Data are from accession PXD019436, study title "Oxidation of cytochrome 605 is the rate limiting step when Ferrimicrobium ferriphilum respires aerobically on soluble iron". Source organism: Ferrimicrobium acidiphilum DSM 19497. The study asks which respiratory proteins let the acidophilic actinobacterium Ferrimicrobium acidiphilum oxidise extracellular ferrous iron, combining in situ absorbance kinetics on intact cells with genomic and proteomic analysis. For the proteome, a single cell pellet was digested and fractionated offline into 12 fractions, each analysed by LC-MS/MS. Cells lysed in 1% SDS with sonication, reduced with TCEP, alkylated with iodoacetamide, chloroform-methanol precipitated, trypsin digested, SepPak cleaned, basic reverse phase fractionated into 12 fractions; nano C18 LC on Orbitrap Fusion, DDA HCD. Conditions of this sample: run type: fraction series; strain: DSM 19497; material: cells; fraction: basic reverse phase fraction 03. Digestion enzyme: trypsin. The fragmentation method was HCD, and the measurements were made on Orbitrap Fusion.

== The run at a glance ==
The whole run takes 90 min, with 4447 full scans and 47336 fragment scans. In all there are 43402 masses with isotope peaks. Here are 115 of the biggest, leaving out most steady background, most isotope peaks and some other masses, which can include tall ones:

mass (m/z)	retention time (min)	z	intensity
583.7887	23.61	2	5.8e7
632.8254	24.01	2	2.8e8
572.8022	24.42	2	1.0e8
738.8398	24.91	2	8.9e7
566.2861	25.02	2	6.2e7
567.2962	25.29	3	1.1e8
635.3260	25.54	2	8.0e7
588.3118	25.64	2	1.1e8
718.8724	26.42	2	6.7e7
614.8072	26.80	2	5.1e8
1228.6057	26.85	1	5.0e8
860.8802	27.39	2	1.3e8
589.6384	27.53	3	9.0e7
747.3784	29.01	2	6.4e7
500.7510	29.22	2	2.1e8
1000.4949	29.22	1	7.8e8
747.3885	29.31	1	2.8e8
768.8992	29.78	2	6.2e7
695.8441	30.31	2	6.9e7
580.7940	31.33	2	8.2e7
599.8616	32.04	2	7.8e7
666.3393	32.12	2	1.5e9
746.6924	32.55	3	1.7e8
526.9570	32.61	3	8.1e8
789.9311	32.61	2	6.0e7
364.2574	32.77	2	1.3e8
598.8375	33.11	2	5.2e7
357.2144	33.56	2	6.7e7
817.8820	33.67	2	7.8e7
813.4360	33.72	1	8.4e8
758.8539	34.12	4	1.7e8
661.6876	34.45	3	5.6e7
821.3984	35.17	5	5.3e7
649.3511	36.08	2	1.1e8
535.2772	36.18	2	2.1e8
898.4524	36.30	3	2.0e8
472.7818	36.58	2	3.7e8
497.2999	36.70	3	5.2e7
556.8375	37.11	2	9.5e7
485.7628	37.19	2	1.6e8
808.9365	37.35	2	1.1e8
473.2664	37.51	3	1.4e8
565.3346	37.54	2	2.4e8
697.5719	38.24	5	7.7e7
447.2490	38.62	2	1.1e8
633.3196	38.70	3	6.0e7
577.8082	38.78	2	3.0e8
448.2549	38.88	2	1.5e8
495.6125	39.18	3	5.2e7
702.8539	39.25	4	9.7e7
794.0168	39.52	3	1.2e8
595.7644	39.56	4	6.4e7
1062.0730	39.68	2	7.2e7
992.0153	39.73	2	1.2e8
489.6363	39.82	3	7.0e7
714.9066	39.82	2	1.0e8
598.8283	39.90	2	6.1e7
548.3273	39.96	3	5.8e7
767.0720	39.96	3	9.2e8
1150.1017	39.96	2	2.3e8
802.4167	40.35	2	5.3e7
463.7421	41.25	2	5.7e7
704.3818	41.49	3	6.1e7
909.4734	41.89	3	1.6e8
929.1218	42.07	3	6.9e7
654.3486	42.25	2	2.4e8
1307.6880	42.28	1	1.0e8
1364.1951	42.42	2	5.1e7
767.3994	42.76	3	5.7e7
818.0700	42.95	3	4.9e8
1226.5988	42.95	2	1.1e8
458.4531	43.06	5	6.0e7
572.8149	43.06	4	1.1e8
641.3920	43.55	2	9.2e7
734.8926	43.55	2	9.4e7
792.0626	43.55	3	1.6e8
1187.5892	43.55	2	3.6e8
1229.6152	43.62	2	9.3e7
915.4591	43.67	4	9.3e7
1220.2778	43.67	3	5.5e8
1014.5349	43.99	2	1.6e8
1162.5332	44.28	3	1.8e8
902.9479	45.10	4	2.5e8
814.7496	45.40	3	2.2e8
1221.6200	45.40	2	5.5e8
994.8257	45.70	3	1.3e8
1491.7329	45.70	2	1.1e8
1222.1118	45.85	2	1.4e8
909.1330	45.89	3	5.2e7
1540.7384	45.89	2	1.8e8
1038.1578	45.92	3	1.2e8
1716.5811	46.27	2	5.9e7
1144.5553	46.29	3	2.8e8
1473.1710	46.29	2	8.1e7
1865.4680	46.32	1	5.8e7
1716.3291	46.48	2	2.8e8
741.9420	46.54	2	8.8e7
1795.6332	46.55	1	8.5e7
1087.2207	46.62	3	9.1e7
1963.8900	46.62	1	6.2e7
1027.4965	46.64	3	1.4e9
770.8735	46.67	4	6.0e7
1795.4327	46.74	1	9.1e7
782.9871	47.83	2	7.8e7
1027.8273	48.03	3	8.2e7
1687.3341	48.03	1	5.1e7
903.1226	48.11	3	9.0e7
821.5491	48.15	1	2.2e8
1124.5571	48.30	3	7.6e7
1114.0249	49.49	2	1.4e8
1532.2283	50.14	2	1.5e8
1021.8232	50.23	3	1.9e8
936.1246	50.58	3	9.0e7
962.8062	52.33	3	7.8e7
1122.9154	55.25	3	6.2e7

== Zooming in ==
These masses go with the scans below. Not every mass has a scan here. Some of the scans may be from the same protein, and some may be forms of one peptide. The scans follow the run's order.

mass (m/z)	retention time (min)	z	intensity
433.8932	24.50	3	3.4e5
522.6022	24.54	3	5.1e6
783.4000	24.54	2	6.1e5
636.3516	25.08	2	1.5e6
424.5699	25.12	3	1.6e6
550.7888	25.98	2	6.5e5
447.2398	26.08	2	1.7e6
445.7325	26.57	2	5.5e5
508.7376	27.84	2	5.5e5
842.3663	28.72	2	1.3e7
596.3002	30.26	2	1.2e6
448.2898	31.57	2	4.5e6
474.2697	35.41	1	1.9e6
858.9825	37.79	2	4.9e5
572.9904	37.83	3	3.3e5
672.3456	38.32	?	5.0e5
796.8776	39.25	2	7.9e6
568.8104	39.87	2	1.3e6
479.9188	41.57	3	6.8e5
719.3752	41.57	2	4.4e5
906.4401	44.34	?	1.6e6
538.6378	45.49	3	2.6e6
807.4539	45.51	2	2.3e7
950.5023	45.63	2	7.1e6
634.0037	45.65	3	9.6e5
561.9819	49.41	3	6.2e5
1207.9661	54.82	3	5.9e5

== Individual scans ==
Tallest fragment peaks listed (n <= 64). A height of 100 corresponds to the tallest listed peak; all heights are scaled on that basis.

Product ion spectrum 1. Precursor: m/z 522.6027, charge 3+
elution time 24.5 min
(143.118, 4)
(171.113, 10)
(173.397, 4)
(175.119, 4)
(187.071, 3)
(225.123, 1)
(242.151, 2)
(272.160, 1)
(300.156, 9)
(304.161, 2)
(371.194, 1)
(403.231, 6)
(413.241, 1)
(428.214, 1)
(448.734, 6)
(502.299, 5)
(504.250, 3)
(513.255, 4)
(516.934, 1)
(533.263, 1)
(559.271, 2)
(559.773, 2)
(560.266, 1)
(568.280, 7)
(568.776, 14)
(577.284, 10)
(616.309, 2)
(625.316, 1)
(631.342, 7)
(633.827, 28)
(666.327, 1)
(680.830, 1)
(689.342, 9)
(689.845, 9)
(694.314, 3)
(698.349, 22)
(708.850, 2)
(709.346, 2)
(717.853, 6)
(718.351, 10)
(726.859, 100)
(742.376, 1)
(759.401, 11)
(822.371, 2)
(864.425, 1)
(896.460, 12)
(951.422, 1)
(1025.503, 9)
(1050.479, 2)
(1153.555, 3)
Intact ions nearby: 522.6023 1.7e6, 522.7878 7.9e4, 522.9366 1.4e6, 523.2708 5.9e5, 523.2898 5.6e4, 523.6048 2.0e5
Leading candidate: LGELQEHQEVVER
Posterior probability: 99%
Runners-up: -
Annotated peaks: 726.859 -> y12(2+), 633.827 -> y10(2+), 698.349 -> y11(2+), 568.776 -> y9-NH3(2+), 896.460 -> y7, 759.401 -> y6, 171.113 -> b2, 718.351 -> y12-NH3(2+), 577.284 -> y9(2+), 1025.503 -> y8, 300.156 -> b3, 689.845 -> y11-H2O(2+) 13C, 689.342 -> y11-H2O(2+), 568.280 -> y9-H2O(2+), 631.342 -> y5, 448.734 -> y7(2+), 403.231 -> y3, 717.853 -> y12-H2O(2+), 502.299 -> y4, 513.255 -> y8(2+), 175.119 -> y1, 143.118 -> a2, 504.250 -> y8-H2O(2+), 1153.555 -> y9, 187.071 -> GE internal, 242.151 -> LQ internal, 304.161 -> y2, 272.160 -> a3, 625.316 -> y10-NH3(2+), 742.376 -> y6-NH3, 428.214 -> GELQ internal, 371.194 -> ELQ internal, 413.241 -> b4

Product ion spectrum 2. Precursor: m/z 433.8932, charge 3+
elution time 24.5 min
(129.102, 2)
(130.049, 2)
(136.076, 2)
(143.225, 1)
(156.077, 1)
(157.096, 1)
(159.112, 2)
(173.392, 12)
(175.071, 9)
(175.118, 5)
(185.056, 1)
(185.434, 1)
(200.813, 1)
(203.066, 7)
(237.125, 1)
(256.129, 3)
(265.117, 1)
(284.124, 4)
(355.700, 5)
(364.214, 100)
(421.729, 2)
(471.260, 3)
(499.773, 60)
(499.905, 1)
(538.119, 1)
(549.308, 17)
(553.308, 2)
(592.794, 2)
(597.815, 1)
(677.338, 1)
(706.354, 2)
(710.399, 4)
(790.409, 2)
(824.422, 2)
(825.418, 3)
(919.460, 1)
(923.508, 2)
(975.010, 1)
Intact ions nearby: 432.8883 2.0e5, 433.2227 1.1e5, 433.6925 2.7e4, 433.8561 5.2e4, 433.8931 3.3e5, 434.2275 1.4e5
Leading candidate: DSVGVDPGRIQ(deam)R
Posterior probability: 95%
Runners-up: -
Annotated peaks: 364.214 -> y6(2+), 499.773 -> y9(2+), 549.308 -> y10(2+), 175.071 -> a2, 203.066 -> b2, 175.118 -> y1, 355.700 -> y6-NH3(2+), 710.399 -> y6-NH3, 284.124 -> b3-H2O, 471.260 -> y8(2+), 825.418 -> y7-NH3, 553.308 -> PGRIQ(deam) internal, 923.508 -> y8-H2O, 421.729 -> y7(2+), 129.102 -> VG-CO internal, 185.056 -> b2-H2O, 157.096 -> VG internal

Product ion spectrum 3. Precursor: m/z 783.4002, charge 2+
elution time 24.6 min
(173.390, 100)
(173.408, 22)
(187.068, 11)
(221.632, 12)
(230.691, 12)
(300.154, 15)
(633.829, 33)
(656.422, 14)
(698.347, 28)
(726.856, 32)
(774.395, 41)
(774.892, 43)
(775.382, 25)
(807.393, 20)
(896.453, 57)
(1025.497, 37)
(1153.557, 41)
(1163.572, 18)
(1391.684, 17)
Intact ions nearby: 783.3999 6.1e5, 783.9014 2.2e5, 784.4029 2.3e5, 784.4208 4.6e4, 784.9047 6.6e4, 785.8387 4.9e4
Same neutral mass as scan 1, in a different charge state and at about the same time. Shared peaks include scan 1's b3, y7, y8, y9, y10(2+), y11(2+) and y12(2+).
Leading candidate: LGELQEHQEVVER
Posterior probability: 99%
Runners-up: -
Annotated peaks: 896.453 -> y7, 774.892 -> prec-NH3(2+), 774.395 -> prec-H2O(2+), 1153.557 -> y9, 1025.497 -> y8, 633.829 -> y10(2+), 726.856 -> y12(2+), 698.347 -> y11(2+), 807.393 -> b7, 1163.572 -> b10, 1391.684 -> b12, 300.154 -> b3

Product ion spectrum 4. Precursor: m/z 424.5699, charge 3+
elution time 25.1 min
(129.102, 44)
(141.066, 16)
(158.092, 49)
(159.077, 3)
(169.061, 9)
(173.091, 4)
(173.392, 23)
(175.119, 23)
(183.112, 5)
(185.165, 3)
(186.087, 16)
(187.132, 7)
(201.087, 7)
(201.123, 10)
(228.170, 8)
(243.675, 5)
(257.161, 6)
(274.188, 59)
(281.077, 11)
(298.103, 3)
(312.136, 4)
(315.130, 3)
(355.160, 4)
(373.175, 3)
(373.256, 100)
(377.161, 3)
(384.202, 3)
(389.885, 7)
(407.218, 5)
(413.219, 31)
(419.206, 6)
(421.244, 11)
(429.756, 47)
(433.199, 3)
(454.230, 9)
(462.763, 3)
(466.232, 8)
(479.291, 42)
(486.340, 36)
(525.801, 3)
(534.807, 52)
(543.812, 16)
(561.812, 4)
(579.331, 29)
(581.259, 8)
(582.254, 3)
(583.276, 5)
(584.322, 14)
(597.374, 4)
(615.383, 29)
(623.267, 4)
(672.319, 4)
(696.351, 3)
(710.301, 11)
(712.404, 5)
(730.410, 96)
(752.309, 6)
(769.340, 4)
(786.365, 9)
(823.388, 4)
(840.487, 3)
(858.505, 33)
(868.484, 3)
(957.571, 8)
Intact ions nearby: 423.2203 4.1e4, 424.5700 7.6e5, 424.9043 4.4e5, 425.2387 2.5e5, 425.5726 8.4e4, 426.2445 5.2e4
Leading candidate: NAEVKDELVVR
Posterior probability: 99%
Runners-up: -
Annotated peaks: 373.256 -> y3, 730.410 -> y6, 274.188 -> y2, 534.807 -> y9-H2O(2+), 158.092 -> a2, 429.756 -> y7(2+), 479.291 -> y8(2+), 486.340 -> y4, 858.505 -> y7, 579.331 -> y10(2+), 615.383 -> y5, 175.119 -> y1, 543.812 -> y9(2+), 186.087 -> b2, 421.244 -> y7-NH3(2+), 169.061 -> b2-NH3, 786.365 -> b7, 957.571 -> y8, 228.170 -> VK internal, 187.132 -> y3(2+), 201.087 -> AE internal, 257.161 -> y2-NH3, 243.675 -> y4(2+), 712.404 -> y6-H2O, 769.340 -> b7-NH3, 597.374 -> y5-H2O, 355.160 -> KDE-H2O internal, 173.091 -> AE-CO internal, 373.175 -> KDE internal, 298.103 -> b3-NH3, 315.130 -> b3, 840.487 -> y7-H2O

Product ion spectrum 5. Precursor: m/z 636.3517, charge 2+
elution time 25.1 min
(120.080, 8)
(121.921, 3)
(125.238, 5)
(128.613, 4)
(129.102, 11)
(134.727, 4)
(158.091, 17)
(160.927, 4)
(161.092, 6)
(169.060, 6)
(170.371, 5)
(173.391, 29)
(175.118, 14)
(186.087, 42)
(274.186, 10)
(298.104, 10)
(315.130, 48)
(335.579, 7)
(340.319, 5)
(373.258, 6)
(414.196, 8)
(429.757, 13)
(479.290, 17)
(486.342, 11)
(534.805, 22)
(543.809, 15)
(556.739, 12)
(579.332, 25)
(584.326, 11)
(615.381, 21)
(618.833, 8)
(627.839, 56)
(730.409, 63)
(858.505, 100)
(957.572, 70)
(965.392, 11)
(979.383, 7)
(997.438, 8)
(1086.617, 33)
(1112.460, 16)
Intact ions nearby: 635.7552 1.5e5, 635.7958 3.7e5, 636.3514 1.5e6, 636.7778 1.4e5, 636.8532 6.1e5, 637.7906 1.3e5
Same neutral mass as scan 4, in a different charge state and at about the same time. Shared peaks include scan 4's y5, y6, y7, y7(2+), y8, y8(2+), y9(2+) and y10(2+).
Leading candidate: NAEVKDELVVR
Posterior probability: 99%
Runners-up: -
Annotated peaks: 858.505 -> y7, 957.572 -> y8, 730.409 -> y6, 627.839 -> prec-NH3(2+), 315.130 -> b3, 186.087 -> b2, 1086.617 -> y9, 579.332 -> y10(2+), 534.805 -> y9-H2O(2+), 615.381 -> y5, 479.290 -> y8(2+), 158.091 -> a2, 543.809 -> y9(2+), 175.118 -> y1, 429.757 -> y7(2+), 486.342 -> y4, 298.104 -> b3-NH3, 274.186 -> y2, 414.196 -> b4, 169.060 -> b2-NH3, 373.258 -> y3

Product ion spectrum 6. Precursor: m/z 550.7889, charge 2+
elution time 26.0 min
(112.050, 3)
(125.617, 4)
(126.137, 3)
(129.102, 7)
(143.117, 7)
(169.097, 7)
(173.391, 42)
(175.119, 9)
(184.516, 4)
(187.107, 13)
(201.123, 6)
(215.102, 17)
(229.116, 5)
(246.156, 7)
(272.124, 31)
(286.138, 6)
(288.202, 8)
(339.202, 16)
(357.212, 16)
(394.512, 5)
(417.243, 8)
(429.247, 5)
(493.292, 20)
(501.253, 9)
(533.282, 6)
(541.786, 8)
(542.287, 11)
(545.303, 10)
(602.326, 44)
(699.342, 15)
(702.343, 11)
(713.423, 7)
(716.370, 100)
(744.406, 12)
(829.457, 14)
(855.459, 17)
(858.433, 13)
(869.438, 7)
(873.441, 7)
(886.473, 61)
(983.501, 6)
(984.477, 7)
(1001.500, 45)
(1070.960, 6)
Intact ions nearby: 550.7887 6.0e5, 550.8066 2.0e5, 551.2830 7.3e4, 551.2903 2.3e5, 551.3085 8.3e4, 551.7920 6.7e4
Leading candidate: VDGLNGQELR
Posterior probability: 99%
Runners-up: -
Annotated peaks: 716.370 -> y6, 886.473 -> y8, 1001.500 -> y9, 602.326 -> y5, 272.124 -> b3, 215.102 -> b2, 699.342 -> y6-NH3, 829.457 -> y7, 187.107 -> a2, 545.303 -> y4, 175.119 -> y1, 501.253 -> y9(2+), 288.202 -> y2, 541.786 -> prec-H2O(2+), 417.243 -> y3, 984.477 -> y9-NH3, 869.438 -> y8-NH3, 983.501 -> y9-H2O, 286.138 -> DGL internal

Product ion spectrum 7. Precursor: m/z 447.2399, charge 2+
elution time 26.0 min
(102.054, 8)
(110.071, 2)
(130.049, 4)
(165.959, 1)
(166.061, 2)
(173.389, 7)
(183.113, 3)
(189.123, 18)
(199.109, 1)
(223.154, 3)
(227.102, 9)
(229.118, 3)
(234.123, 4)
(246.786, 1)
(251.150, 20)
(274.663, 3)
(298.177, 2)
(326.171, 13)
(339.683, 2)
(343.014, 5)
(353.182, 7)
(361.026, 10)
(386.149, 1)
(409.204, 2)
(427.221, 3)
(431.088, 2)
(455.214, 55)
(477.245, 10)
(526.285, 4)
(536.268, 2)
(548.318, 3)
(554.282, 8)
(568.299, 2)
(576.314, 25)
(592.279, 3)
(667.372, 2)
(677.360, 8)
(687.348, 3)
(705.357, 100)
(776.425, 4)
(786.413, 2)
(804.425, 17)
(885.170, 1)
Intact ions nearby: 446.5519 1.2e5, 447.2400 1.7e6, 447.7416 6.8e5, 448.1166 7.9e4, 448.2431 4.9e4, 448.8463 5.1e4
Leading candidate: LHPEVEVA
Posterior probability: 98%
Runners-up: -
Annotated peaks: 705.357 -> b6, 455.214 -> PEVE internal, 576.314 -> b5, 251.150 -> b2, 189.123 -> y2, 804.425 -> b7, 326.171 -> PEV internal, 477.245 -> b4, 227.102 -> PE internal, 554.282 -> PEVEV internal, 677.360 -> a6, 102.054 -> immonium E, 353.182 -> b6(2+), 776.425 -> a7, 548.318 -> a5, 223.154 -> a2, 229.118 -> EV internal, 687.348 -> b6-H2O, 110.071 -> immonium H, 786.413 -> b7-H2O, 199.109 -> PE-CO internal

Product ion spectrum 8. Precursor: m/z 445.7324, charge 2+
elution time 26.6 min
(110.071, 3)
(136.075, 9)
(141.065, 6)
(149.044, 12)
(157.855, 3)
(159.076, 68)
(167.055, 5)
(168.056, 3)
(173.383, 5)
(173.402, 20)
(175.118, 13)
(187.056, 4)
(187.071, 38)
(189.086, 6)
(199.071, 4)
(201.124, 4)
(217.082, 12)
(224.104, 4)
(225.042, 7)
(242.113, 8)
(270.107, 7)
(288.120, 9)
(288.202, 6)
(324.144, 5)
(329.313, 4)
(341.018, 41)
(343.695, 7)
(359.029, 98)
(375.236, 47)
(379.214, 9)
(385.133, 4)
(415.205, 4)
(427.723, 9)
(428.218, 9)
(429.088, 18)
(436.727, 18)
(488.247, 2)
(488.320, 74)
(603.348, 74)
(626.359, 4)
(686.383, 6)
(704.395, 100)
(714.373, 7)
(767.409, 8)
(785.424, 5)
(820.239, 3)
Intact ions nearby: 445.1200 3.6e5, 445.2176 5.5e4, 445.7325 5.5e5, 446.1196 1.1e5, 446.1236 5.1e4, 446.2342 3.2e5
Leading candidate: DATDLSLR
Posterior probability: 99%
Runners-up: -
Annotated peaks: 704.395 -> y6, 603.348 -> y5, 488.320 -> y4, 159.076 -> a2, 375.236 -> y3, 187.071 -> b2, 436.727 -> prec-H2O(2+), 175.118 -> y1, 217.082 -> TD internal, 379.214 -> y7-H2O(2+), 288.120 -> b3, 343.695 -> y6-H2O(2+), 270.107 -> b3-H2O, 288.202 -> y2, 189.086 -> TD-CO internal, 686.383 -> y6-H2O, 199.071 -> TD-H2O internal, 201.124 -> LS internal, 385.133 -> b4-H2O

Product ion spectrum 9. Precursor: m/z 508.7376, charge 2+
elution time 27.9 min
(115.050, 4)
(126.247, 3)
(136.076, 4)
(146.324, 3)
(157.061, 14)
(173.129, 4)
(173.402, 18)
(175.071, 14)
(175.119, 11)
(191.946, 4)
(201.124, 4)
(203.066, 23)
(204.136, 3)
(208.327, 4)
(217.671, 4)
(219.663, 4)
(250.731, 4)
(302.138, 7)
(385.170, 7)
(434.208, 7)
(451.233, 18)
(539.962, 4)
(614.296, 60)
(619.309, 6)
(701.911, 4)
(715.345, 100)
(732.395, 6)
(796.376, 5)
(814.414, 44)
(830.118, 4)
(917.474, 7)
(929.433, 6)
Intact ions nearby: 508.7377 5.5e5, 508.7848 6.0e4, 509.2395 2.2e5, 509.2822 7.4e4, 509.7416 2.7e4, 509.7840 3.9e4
Leading candidate: SDVTYFER
Posterior probability: 99%
Runners-up: -
Annotated peaks: 715.345 -> y5, 614.296 -> y4, 814.414 -> y6, 203.066 -> b2, 451.233 -> y3, 175.071 -> a2, 175.119 -> y1, 385.170 -> b4-H2O, 434.208 -> y3-NH3, 302.138 -> b3, 929.433 -> y7, 201.124 -> VT internal, 173.129 -> VT-CO internal, 136.076 -> immonium Y

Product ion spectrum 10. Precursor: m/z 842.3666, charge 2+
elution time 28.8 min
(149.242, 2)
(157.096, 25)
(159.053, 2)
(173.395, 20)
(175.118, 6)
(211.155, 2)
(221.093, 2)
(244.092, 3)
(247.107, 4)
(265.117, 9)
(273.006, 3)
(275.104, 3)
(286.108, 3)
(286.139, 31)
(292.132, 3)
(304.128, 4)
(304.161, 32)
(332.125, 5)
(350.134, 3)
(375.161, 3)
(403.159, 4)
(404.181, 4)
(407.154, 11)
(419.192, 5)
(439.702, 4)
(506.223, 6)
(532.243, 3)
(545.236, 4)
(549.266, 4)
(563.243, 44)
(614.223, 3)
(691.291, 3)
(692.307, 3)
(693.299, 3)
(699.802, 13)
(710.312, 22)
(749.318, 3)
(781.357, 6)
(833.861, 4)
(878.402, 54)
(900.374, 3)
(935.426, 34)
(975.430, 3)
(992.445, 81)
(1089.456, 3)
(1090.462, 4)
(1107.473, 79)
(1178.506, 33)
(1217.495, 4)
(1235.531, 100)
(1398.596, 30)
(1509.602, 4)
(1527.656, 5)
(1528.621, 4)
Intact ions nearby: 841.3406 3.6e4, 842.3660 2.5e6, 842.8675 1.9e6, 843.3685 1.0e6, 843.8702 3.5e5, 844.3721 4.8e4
Leading candidate: GVEYGADGGPAFGSDER
Posterior probability: 99%
Runners-up: -
Annotated peaks: 1235.531 -> y13, 992.445 -> y10, 1107.473 -> y11, 878.402 -> y8, 563.243 -> y5, 935.426 -> y9, 1178.506 -> b13, 304.161 -> y2, 286.139 -> b3, 1398.596 -> y14, 157.096 -> b2, 710.312 -> y6, 699.802 -> y14(2+), 407.154 -> YGAD internal, 175.118 -> y1, 781.357 -> y7, 506.223 -> b5, 419.192 -> y3, 1527.656 -> y15, 332.125 -> EYG-H2O internal, 1090.462 -> y11-NH3, 545.236 -> y5-H2O, 1509.602 -> b16, 833.861 -> prec-NH3(2+), 439.702 -> y8(2+), 350.134 -> EYG internal, 975.430 -> y10-NH3, 244.092 -> GAD internal, 691.291 -> y14-NH3(2+), 1089.456 -> y11-H2O, 292.132 -> YGA internal, 749.318 -> b8, 692.307 -> y6-H2O, 221.093 -> YG internal

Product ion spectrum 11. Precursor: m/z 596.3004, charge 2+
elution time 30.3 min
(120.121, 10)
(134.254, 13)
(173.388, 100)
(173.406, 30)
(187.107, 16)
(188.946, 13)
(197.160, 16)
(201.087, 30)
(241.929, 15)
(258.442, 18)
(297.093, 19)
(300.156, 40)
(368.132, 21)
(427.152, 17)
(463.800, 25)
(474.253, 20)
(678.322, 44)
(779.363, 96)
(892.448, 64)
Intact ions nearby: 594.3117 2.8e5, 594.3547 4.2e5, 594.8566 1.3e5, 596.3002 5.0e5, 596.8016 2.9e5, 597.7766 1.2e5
Leading candidate: EAVLTAMEAEK
Posterior probability: 90%
Runners-up: -
Annotated peaks: 779.363 -> y7, 892.448 -> y8, 678.322 -> y6, 300.156 -> b3, 201.087 -> b2

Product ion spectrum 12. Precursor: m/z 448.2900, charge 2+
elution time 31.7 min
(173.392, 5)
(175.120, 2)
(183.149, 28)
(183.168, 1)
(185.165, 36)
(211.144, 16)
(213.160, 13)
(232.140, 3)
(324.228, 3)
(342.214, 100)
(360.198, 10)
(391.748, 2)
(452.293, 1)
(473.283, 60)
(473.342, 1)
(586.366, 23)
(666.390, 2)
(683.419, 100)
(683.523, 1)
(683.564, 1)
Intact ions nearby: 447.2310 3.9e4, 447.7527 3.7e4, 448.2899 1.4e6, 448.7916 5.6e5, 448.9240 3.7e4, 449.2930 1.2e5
Leading candidate: IVPILQGR
Posterior probability: 99%
Runners-up: -
Annotated peaks: 342.214 -> y6(2+), 683.419 -> y6, 473.283 -> y4, 185.165 -> a2, 183.149 -> PI-CO internal, 586.366 -> y5, 211.144 -> PI internal, 213.160 -> b2, 360.198 -> y3, 232.140 -> y2, 324.228 -> PIL internal, 391.748 -> y7(2+), 666.390 -> y6-NH3, 175.120 -> y1

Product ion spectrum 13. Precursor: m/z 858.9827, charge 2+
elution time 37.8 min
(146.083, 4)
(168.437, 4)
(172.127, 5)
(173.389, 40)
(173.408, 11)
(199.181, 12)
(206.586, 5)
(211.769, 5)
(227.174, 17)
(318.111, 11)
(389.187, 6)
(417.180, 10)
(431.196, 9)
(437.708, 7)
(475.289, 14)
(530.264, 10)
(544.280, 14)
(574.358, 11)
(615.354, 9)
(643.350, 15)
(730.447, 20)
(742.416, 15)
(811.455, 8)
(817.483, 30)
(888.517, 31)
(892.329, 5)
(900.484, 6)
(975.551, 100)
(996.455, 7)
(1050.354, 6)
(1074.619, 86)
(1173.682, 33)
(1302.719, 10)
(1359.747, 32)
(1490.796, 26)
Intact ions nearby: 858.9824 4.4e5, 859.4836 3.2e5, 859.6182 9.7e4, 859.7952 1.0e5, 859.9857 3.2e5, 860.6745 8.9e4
Leading candidate: LIMGEVVSASGVVTQVK
Posterior probability: 99%
Runners-up: -
Annotated peaks: 975.551 -> y10, 1074.619 -> y11, 1173.682 -> y12, 1359.747 -> y14, 888.517 -> y9, 817.483 -> y8, 1490.796 -> y15, 730.447 -> y7, 227.174 -> b2, 643.350 -> b6, 742.416 -> b7, 544.280 -> b5, 475.289 -> y4, 199.181 -> a2, 574.358 -> y5, 318.111 -> MGE internal, 1302.719 -> y13, 417.180 -> MGEV internal, 431.196 -> IMGE internal, 615.354 -> a6, 900.484 -> b9

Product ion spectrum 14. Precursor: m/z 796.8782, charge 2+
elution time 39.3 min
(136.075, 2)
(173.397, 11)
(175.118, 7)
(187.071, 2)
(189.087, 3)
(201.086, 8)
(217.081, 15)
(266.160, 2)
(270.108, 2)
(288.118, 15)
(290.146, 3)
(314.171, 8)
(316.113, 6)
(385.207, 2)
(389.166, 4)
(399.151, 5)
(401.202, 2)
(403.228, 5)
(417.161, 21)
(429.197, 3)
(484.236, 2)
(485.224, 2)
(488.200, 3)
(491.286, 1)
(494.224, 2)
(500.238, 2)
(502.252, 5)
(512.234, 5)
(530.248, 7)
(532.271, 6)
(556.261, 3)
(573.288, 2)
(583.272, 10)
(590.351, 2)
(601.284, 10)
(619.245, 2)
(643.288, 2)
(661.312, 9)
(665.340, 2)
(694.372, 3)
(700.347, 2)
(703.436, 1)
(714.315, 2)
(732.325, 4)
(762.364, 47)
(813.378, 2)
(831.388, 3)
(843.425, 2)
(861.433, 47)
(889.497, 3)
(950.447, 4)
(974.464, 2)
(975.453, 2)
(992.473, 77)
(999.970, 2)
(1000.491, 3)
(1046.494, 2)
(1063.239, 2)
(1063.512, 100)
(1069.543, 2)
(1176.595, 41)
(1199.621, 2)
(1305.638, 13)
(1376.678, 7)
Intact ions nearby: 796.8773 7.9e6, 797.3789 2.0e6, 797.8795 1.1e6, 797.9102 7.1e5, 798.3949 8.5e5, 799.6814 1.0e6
Leading candidate: TDAELAMVTEELDR
Posterior probability: 99%
Runners-up: -
Annotated peaks: 1063.512 -> y9, 992.473 -> y8, 861.433 -> y7, 762.364 -> y6, 1176.595 -> y10, 417.161 -> b4, 217.081 -> b2, 288.118 -> b3, 1305.638 -> y11, 601.284 -> b6, 583.272 -> b6-H2O, 661.312 -> y5, 314.171 -> AEL internal, 201.086 -> AE internal, 175.118 -> y1, 530.248 -> b5, 1376.678 -> y12, 532.271 -> y4, 316.113 -> DAE internal, 399.151 -> b4-H2O, 512.234 -> b5-H2O, 403.228 -> y3, 502.252 -> a5, 732.325 -> b7, 389.166 -> a4, 429.197 -> DAEL internal, 831.388 -> b8, 290.146 -> y2, 189.087 -> a2, 714.315 -> b7-H2O, 573.288 -> a6, 270.108 -> b3-H2O, 1046.494 -> y9-NH3, 385.207 -> AELA internal, 974.464 -> y8-H2O, 813.378 -> b8-H2O, 843.425 -> y7-H2O, 975.453 -> y8-NH3, 187.071 -> DA internal

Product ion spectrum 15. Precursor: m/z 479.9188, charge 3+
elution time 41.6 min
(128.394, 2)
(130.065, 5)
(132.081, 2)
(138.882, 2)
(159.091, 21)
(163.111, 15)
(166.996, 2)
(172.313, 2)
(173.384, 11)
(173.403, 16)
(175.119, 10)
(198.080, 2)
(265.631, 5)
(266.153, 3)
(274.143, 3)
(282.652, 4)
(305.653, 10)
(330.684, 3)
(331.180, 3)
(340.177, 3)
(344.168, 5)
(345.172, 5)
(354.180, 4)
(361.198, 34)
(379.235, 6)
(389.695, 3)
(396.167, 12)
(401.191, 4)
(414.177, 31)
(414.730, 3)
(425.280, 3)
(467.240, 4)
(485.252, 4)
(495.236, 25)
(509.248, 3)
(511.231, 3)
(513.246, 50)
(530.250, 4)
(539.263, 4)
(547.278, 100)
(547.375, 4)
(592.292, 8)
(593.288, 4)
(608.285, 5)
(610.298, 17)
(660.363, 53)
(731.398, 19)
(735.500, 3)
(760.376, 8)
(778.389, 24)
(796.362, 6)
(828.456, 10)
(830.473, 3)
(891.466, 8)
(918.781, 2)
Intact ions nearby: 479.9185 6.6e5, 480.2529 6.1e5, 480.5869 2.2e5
Leading candidate: EFHVPPALWWR
Posterior probability: 99%
Runners-up: -
Annotated peaks: 547.278 -> y3, 660.363 -> y4, 513.246 -> b4, 361.198 -> y2, 414.177 -> b3, 495.236 -> b4-H2O, 778.389 -> b7, 159.091 -> immonium W, 731.398 -> y5, 610.298 -> b5, 396.167 -> b3-H2O, 305.653 -> b5(2+), 175.119 -> y1, 828.456 -> y6, 592.292 -> b5-H2O, 760.376 -> b7-H2O, 891.466 -> b8, 379.235 -> PPAL internal, 265.631 -> y3-NH3(2+), 345.172 -> b6-H2O(2+), 344.168 -> y2-NH3, 354.180 -> b6(2+), 485.252 -> a4, 530.250 -> y3-NH3, 389.695 -> b7(2+), 274.143 -> y3(2+), 330.684 -> y4(2+), 414.730 -> y6(2+)

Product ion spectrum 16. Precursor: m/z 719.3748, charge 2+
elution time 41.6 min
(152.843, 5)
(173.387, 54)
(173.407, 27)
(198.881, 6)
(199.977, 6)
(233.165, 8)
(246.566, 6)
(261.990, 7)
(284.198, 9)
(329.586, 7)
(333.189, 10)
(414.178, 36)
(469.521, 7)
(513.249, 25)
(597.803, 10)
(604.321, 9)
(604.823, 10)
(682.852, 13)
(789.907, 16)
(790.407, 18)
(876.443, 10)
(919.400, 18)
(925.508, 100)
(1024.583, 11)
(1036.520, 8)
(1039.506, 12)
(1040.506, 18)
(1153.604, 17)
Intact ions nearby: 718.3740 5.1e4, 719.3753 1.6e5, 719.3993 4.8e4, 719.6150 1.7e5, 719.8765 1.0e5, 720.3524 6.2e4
Leading candidate: EFHVPPALWWR
Posterior probability: 25%
Runners-up: -
Annotated peaks: 925.508 -> y7, 414.178 -> b3, 513.249 -> b4, 1024.583 -> y8

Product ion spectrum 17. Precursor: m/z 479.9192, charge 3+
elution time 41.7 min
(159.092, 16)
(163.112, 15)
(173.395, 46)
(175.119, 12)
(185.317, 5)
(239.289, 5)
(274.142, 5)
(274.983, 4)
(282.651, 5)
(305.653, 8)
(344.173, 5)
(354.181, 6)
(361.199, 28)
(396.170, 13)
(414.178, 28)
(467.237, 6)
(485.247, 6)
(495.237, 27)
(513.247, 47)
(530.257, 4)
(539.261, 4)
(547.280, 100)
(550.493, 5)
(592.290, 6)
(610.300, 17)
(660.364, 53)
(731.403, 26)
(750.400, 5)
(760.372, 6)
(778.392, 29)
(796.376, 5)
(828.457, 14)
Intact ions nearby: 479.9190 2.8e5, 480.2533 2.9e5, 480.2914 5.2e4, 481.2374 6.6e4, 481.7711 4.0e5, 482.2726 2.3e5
Same precursor as scan 15 and at about the same time. Recurring here: scan 15's b7, y1, y2, y3, y3(2+), y4, y5 and y6.
Leading candidate: EFHVPPALWWR
Posterior probability: 99%
Runners-up: -
Annotated peaks: 547.280 -> y3, 660.364 -> y4, 513.247 -> b4, 778.392 -> b7, 361.199 -> y2, 414.178 -> b3, 495.237 -> b4-H2O, 731.403 -> y5, 610.300 -> b5, 159.092 -> immonium W, 828.457 -> y6, 396.170 -> b3-H2O, 175.119 -> y1, 305.653 -> b5(2+), 592.290 -> b5-H2O, 354.181 -> b6(2+), 344.173 -> y2-NH3, 750.400 -> a7, 274.142 -> y3(2+), 530.257 -> y3-NH3

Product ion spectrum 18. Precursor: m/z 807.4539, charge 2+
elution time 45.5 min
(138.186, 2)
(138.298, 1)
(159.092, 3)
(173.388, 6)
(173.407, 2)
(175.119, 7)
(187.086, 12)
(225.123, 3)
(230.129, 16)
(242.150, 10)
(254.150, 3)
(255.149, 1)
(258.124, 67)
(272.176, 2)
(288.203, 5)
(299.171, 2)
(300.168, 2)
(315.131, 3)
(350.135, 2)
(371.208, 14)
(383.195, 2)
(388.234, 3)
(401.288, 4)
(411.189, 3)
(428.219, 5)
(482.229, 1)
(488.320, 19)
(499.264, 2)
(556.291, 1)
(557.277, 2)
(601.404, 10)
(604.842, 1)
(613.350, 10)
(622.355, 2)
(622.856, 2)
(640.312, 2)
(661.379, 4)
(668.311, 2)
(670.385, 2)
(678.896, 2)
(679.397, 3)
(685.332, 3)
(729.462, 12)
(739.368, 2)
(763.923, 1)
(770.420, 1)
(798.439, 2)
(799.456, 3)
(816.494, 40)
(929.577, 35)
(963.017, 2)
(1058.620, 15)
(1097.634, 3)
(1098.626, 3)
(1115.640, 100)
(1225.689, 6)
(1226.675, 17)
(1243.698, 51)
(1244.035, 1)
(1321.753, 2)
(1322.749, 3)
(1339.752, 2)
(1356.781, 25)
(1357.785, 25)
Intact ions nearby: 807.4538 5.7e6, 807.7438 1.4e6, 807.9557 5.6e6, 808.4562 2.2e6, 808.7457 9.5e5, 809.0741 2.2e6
Leading candidate: AWLQGELSQISLLR
Posterior probability: 99%
Runners-up: -
Annotated peaks: 1115.640 -> y10, 258.124 -> b2, 1243.698 -> y11, 816.494 -> y7, 929.577 -> y8, 1357.785 -> y12 13C, 1356.781 -> y12, 488.320 -> y4, 1226.675 -> y11-NH3, 230.129 -> a2, 1058.620 -> y9, 371.208 -> b3, 729.462 -> y6, 242.150 -> LQ internal, 601.404 -> y5, 613.350 -> y11-H2O(2+), 175.119 -> y1, 1225.689 -> y11-H2O, 288.203 -> y2, 401.288 -> y3, 685.332 -> b6, 1098.626 -> y10-NH3, 315.131 -> QGE internal, 1097.634 -> y10-H2O, 679.397 -> y12(2+) 13C, 159.092 -> immonium W, 678.896 -> y12(2+), 622.856 -> y11(2+) 13C, 499.264 -> b4, 670.385 -> y12-NH3(2+), 622.355 -> y11(2+), 1339.752 -> y12-NH3, 299.171 -> LQG internal, 556.291 -> b5

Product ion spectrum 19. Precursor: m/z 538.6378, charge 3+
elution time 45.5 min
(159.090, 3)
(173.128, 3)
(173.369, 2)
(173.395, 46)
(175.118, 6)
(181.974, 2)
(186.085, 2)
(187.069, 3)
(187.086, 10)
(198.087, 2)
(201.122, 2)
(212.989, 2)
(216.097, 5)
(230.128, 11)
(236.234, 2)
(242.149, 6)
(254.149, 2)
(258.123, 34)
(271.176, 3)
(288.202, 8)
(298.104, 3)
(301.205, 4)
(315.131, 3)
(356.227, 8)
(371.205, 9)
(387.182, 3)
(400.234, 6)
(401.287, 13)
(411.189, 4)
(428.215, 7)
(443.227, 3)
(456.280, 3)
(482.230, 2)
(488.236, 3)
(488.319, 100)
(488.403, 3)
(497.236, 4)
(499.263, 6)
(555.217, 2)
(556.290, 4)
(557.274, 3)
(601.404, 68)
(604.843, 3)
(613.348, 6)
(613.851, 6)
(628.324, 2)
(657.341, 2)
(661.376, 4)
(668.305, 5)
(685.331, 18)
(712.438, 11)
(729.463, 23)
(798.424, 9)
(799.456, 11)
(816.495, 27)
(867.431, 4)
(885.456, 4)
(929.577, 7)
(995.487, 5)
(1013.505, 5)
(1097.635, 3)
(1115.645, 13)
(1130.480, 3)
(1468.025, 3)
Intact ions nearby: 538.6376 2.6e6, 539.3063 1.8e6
Same neutral mass as scan 18, at another charge and at about the same time. The peaks in common include that scan's y2, y3, y4, y5, y6, y7, y8 and y10.
Leading candidate: AWLQGELSQISLLR
Posterior probability: 99%
Runners-up: -
Annotated peaks: 488.319 -> y4, 601.404 -> y5, 258.123 -> b2, 816.495 -> y7, 729.463 -> y6, 685.331 -> b6, 1115.645 -> y10, 401.287 -> y3, 712.438 -> y6-NH3, 799.456 -> y7-NH3, 230.128 -> a2, 371.205 -> b3, 798.424 -> b7, 288.202 -> y2, 356.227 -> y6-H2O(2+), 428.215 -> LQGE internal, 929.577 -> y8, 499.263 -> b4, 242.149 -> LQ internal, 613.851 -> y11-H2O(2+) 13C, 175.118 -> y1, 613.348 -> y11-H2O(2+), 400.234 -> y7-NH3(2+), 216.097 -> SQ internal, 1013.505 -> b9, 668.305 -> b6-NH3, 995.487 -> b9-H2O, 301.205 -> y5(2+), 885.456 -> b8, 867.431 -> b8-H2O, 556.290 -> b5, 315.131 -> QGE internal, 159.090 -> immonium W, 1097.635 -> y10-H2O, 173.128 -> LS-CO internal, 271.176 -> y2-NH3, 198.087 -> SQ-H2O internal, 201.122 -> LS internal, 186.085 -> QG internal

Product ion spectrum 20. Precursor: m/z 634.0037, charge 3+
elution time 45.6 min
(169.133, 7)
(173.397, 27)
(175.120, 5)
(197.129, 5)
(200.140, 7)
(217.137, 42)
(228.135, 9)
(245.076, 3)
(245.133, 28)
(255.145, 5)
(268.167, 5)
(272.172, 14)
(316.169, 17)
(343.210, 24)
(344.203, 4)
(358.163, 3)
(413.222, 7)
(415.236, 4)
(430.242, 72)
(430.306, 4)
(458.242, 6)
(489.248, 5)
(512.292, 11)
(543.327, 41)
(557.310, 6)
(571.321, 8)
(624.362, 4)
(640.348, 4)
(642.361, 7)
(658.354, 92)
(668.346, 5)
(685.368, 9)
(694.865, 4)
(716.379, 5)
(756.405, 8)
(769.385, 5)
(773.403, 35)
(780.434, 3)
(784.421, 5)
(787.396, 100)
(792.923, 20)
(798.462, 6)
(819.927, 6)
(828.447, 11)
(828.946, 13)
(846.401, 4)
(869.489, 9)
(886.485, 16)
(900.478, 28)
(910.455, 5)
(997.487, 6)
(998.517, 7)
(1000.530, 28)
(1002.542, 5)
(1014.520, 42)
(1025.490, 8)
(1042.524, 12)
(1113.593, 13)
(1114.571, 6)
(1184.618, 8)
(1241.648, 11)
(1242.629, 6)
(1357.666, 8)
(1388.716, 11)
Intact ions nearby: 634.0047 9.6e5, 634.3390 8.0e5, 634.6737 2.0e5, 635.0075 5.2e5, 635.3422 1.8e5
Leading candidate: MIAPVFGGINLEDISAPR
Posterior probability: 99%
Runners-up: -
Annotated peaks: 787.396 -> y7, 658.354 -> y6, 430.242 -> y4, 1014.520 -> y9, 217.137 -> a2, 543.327 -> y5, 773.403 -> b8, 900.478 -> y8, 245.133 -> b2, 1000.530 -> b10, 343.210 -> y3, 792.923 -> y15(2+), 316.169 -> b3, 886.485 -> b9, 272.172 -> y2, 828.946 -> y16(2+) 13C, 512.292 -> b5, 828.447 -> y16(2+), 1241.648 -> y12, 1388.716 -> y13, 228.135 -> IN internal, 571.321 -> PVFGGI internal, 1184.618 -> y11, 169.133 -> PV-CO internal, 413.222 -> b4, 200.140 -> IN-CO internal, 997.487 -> y9-NH3, 458.242 -> PVFGG internal, 819.927 -> y16-NH3(2+), 197.129 -> PV internal, 769.385 -> y7-H2O, 255.145 -> y2-NH3, 268.167 -> APV internal, 175.120 -> y1, 716.379 -> b7, 694.865 -> y13(2+), 415.236 -> APVF internal, 640.348 -> y6-H2O, 245.076 -> ED internal, 358.163 -> LED internal

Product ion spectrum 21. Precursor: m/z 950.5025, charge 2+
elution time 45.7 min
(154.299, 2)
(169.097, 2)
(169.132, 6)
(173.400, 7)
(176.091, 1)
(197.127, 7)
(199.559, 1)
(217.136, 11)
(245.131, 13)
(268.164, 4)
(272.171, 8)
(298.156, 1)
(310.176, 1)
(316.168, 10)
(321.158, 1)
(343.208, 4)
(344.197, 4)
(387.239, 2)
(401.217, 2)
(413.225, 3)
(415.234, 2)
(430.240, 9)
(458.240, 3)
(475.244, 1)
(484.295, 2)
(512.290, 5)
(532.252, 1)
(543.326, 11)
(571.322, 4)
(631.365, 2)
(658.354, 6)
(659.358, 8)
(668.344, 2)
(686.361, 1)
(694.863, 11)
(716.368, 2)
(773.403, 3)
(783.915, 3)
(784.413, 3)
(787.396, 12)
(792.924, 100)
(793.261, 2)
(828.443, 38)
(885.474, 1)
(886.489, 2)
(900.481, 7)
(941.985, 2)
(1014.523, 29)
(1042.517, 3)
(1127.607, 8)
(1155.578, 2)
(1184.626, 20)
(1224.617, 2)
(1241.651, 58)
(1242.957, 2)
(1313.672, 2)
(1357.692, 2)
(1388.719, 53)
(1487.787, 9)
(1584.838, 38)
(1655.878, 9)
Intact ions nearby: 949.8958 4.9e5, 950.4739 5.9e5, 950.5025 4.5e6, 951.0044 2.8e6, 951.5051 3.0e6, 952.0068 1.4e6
Same neutral mass as scan 20, in a different charge state and at about the same time. Shared peaks include scan 20's y8, y9, y11, y12, y13, y13(2+), y15(2+) and y16(2+).
Leading candidate: MIAPVFGGINLEDISAPR
Posterior probability: 99%
Runners-up: -
Annotated peaks: 792.924 -> y15(2+), 1241.651 -> y12, 1388.719 -> y13, 828.443 -> y16(2+), 1584.838 -> y15, 1014.523 -> y9, 1184.626 -> y11, 245.131 -> b2, 787.396 -> y7, 694.863 -> y13(2+), 543.326 -> y5, 217.136 -> a2, 316.168 -> b3, 1487.787 -> y14, 430.240 -> y4, 1655.878 -> y16, 272.171 -> y2, 1127.607 -> y10, 659.358 -> b6, 197.127 -> PV internal, 900.481 -> y8, 169.132 -> PV-CO internal, 658.354 -> y6, 512.290 -> b5, 571.322 -> PVFGGI internal, 343.208 -> y3, 268.164 -> APV internal, 344.197 -> PVF internal, 784.413 -> y15-NH3(2+), 458.240 -> PVFGG internal, 773.403 -> b8, 783.915 -> y15-H2O(2+), 413.225 -> b4, 484.295 -> a5, 169.097 -> AP internal, 401.217 -> PVFG internal, 886.489 -> b9, 941.985 -> prec-NH3(2+), 1224.617 -> y12-NH3, 415.234 -> APVF internal, 631.365 -> a6, 1357.692 -> b13, 298.156 -> b3-H2O

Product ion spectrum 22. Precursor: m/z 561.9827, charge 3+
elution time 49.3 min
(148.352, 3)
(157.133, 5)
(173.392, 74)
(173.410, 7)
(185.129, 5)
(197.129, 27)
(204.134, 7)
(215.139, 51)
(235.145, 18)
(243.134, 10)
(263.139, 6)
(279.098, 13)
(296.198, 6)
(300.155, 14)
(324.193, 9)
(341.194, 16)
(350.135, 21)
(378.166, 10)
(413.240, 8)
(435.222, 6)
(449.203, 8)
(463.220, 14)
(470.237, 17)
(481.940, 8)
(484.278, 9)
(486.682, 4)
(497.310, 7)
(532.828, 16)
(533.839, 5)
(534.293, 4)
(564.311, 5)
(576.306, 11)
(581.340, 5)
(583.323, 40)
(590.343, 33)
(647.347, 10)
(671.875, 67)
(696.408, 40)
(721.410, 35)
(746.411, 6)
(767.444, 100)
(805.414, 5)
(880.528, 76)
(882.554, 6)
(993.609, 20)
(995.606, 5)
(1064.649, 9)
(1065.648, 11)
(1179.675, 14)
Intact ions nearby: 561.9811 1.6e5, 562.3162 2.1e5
Leading candidate: EIVYDALLAILQ(deam)HGK
Posterior probability: 99%
Runners-up: -
Annotated peaks: 767.444 -> y7, 880.528 -> y8, 671.875 -> y12(2+), 215.139 -> a2, 583.323 -> y5, 696.408 -> y6, 721.410 -> y13(2+), 590.343 -> y11(2+), 350.135 -> YDA internal, 993.609 -> y9, 235.145 -> VY-CO internal, 470.237 -> y4, 532.828 -> y10(2+), 341.194 -> y3, 463.220 -> YDAL internal, 300.155 -> DAL internal, 1179.675 -> y11, 279.098 -> YD internal, 1065.648 -> y10 13C, 243.134 -> b2, 378.166 -> VYD internal, 1064.649 -> y10, 324.193 -> b3-H2O, 413.240 -> DALL internal, 449.203 -> VYDA internal, 497.310 -> y9(2+), 204.134 -> y2, 263.139 -> VY internal, 157.133 -> AL-CO internal, 185.129 -> AL internal, 581.340 -> y11-H2O(2+)

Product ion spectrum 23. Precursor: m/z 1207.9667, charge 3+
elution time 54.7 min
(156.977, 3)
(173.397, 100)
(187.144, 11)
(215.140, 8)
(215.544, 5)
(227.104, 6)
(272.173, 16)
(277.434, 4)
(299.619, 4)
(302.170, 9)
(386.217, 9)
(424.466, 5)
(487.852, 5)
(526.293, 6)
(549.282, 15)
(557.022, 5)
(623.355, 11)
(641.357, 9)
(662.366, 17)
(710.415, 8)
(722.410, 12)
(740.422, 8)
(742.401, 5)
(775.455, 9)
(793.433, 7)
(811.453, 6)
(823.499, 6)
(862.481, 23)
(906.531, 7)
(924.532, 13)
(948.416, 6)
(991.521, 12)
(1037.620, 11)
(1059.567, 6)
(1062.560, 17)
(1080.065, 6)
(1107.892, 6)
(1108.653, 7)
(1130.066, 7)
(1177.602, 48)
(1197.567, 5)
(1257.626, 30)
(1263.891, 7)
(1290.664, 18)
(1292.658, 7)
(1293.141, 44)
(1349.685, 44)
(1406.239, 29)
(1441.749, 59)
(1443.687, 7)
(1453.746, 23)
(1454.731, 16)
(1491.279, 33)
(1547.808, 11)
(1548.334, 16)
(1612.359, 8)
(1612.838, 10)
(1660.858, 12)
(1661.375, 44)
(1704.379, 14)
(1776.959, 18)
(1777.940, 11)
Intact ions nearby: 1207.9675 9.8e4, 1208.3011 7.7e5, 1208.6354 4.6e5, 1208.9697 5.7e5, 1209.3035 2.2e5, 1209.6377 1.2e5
Leading candidate: TLSPELVAILAC(cam)PVDHEPLLYLDAESLLYNPR
Posterior probability: 99%
Runners-up: -
Annotated peaks: 1441.749 -> y25(2+), 1177.602 -> y10, 1293.141 -> y22(2+), 1349.685 -> y23(2+), 1491.279 -> y26(2+), 1257.626 -> y21(2+), 1406.239 -> y24(2+), 1453.746 -> y12, 862.481 -> y7, 1776.959 -> y15, 1290.664 -> y11, 662.366 -> y5, 1062.560 -> y9, 272.173 -> y2, 549.282 -> y4, 1704.379 -> y30(2+), 924.532 -> b9, 1660.858 -> y29(2+), 991.521 -> y8, 722.410 -> b7-H2O, 1547.808 -> y27(2+), 1037.620 -> b10, 187.144 -> a2, 302.170 -> b3, 386.217 -> y3, 775.455 -> y6, 641.357 -> b6, 740.422 -> b7, 215.140 -> b2, 1612.359 -> y28(2+), 1108.653 -> b11, 793.433 -> b8-H2O, 906.531 -> b9-H2O, 227.104 -> PE internal, 811.453 -> b8

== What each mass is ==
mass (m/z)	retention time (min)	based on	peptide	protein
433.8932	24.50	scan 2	DSVGVDPGRIQ(deam)R	alaS
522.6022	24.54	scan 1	LGELQEHQEVVER	smc1
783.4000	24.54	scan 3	LGELQEHQEVVER	smc1
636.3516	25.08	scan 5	NAEVKDELVVR	smc1
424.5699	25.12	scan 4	NAEVKDELVVR	smc1
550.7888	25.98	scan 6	VDGLNGQELR	alaS
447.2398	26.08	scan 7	LHPEVEVA	rplI
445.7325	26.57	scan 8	DATDLSLR	Uncharacterized protein (A0A0D8FWN4)
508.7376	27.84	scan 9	SDVTYFER	Galactose-1-phosphate uridylyltransferase (A0A0D8FYY5)
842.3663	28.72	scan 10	GVEYGADGGPAFGSDER	alaS
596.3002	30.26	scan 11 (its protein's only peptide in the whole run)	EAVLTAMEAEK	fgd1 (rests on one peptide)
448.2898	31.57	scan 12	IVPILQGR	alaS
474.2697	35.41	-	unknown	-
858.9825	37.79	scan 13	LIMGEVVSASGVVTQVK	alaS
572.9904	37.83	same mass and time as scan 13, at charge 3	LIMGEVVSASGVVTQVK	alaS
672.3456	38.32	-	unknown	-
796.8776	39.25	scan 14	TDAELAMVTEELDR	smc1
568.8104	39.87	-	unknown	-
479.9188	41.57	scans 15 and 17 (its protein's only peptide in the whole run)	EFHVPPALWWR	ubiE4 (rests on one peptide)
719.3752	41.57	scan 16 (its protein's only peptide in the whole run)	EFHVPPALWWR (only a guess)	ubiE4, if the peptide is right (rests on one peptide)
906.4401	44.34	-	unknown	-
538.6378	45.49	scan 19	AWLQGELSQISLLR	Uncharacterized protein (A0A0D8FWN4)
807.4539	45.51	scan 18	AWLQGELSQISLLR	Uncharacterized protein (A0A0D8FWN4)
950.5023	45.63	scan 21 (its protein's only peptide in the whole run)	MIAPVFGGINLEDISAPR	NAD-dependent malic enzyme (A0A0D8FVY8) (rests on one peptide)
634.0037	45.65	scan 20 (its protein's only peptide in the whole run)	MIAPVFGGINLEDISAPR	NAD-dependent malic enzyme (A0A0D8FVY8) (rests on one peptide)
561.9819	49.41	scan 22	EIVYDALLAILQ(deam)HGK	Galactose-1-phosphate uridylyltransferase (A0A0D8FYY5)
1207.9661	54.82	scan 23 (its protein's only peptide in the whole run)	TLSPELVAILAC(cam)PVDHEPLLYLDAESLLYNPR	Uncharacterized protein (A0A0D8FUY0) (rests on one peptide)

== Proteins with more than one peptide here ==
- Scans 1, 3, 4, 5 and 14: 3 peptides of Chromosome partition protein Smc (smc1, A0A0D8FW87). These scans cover residues 255-267, 310-323 and 416-426 of its 1128 residues.
- Scans 2, 6, 10, 12 and 13: 5 peptides of Alanine--tRNA ligase (alaS, A0A0D8FXD1). These scans cover residues 140-151, 177-193, 230-237, 601-617 and 760-769 of its 855 residues.
- Scans 8, 18 and 19: 2 peptides of Uncharacterized protein (FEAC_07730, A0A0D8FWN4). These scans cover residues 172-185 and 233-240 of its 331 residues.
- Scans 9 and 22: 2 peptides of Galactose-1-phosphate uridylyltransferase (FEAC_00740, A0A0D8FYY5). These scans cover residues 125-139 and 310-317 of its 345 residues.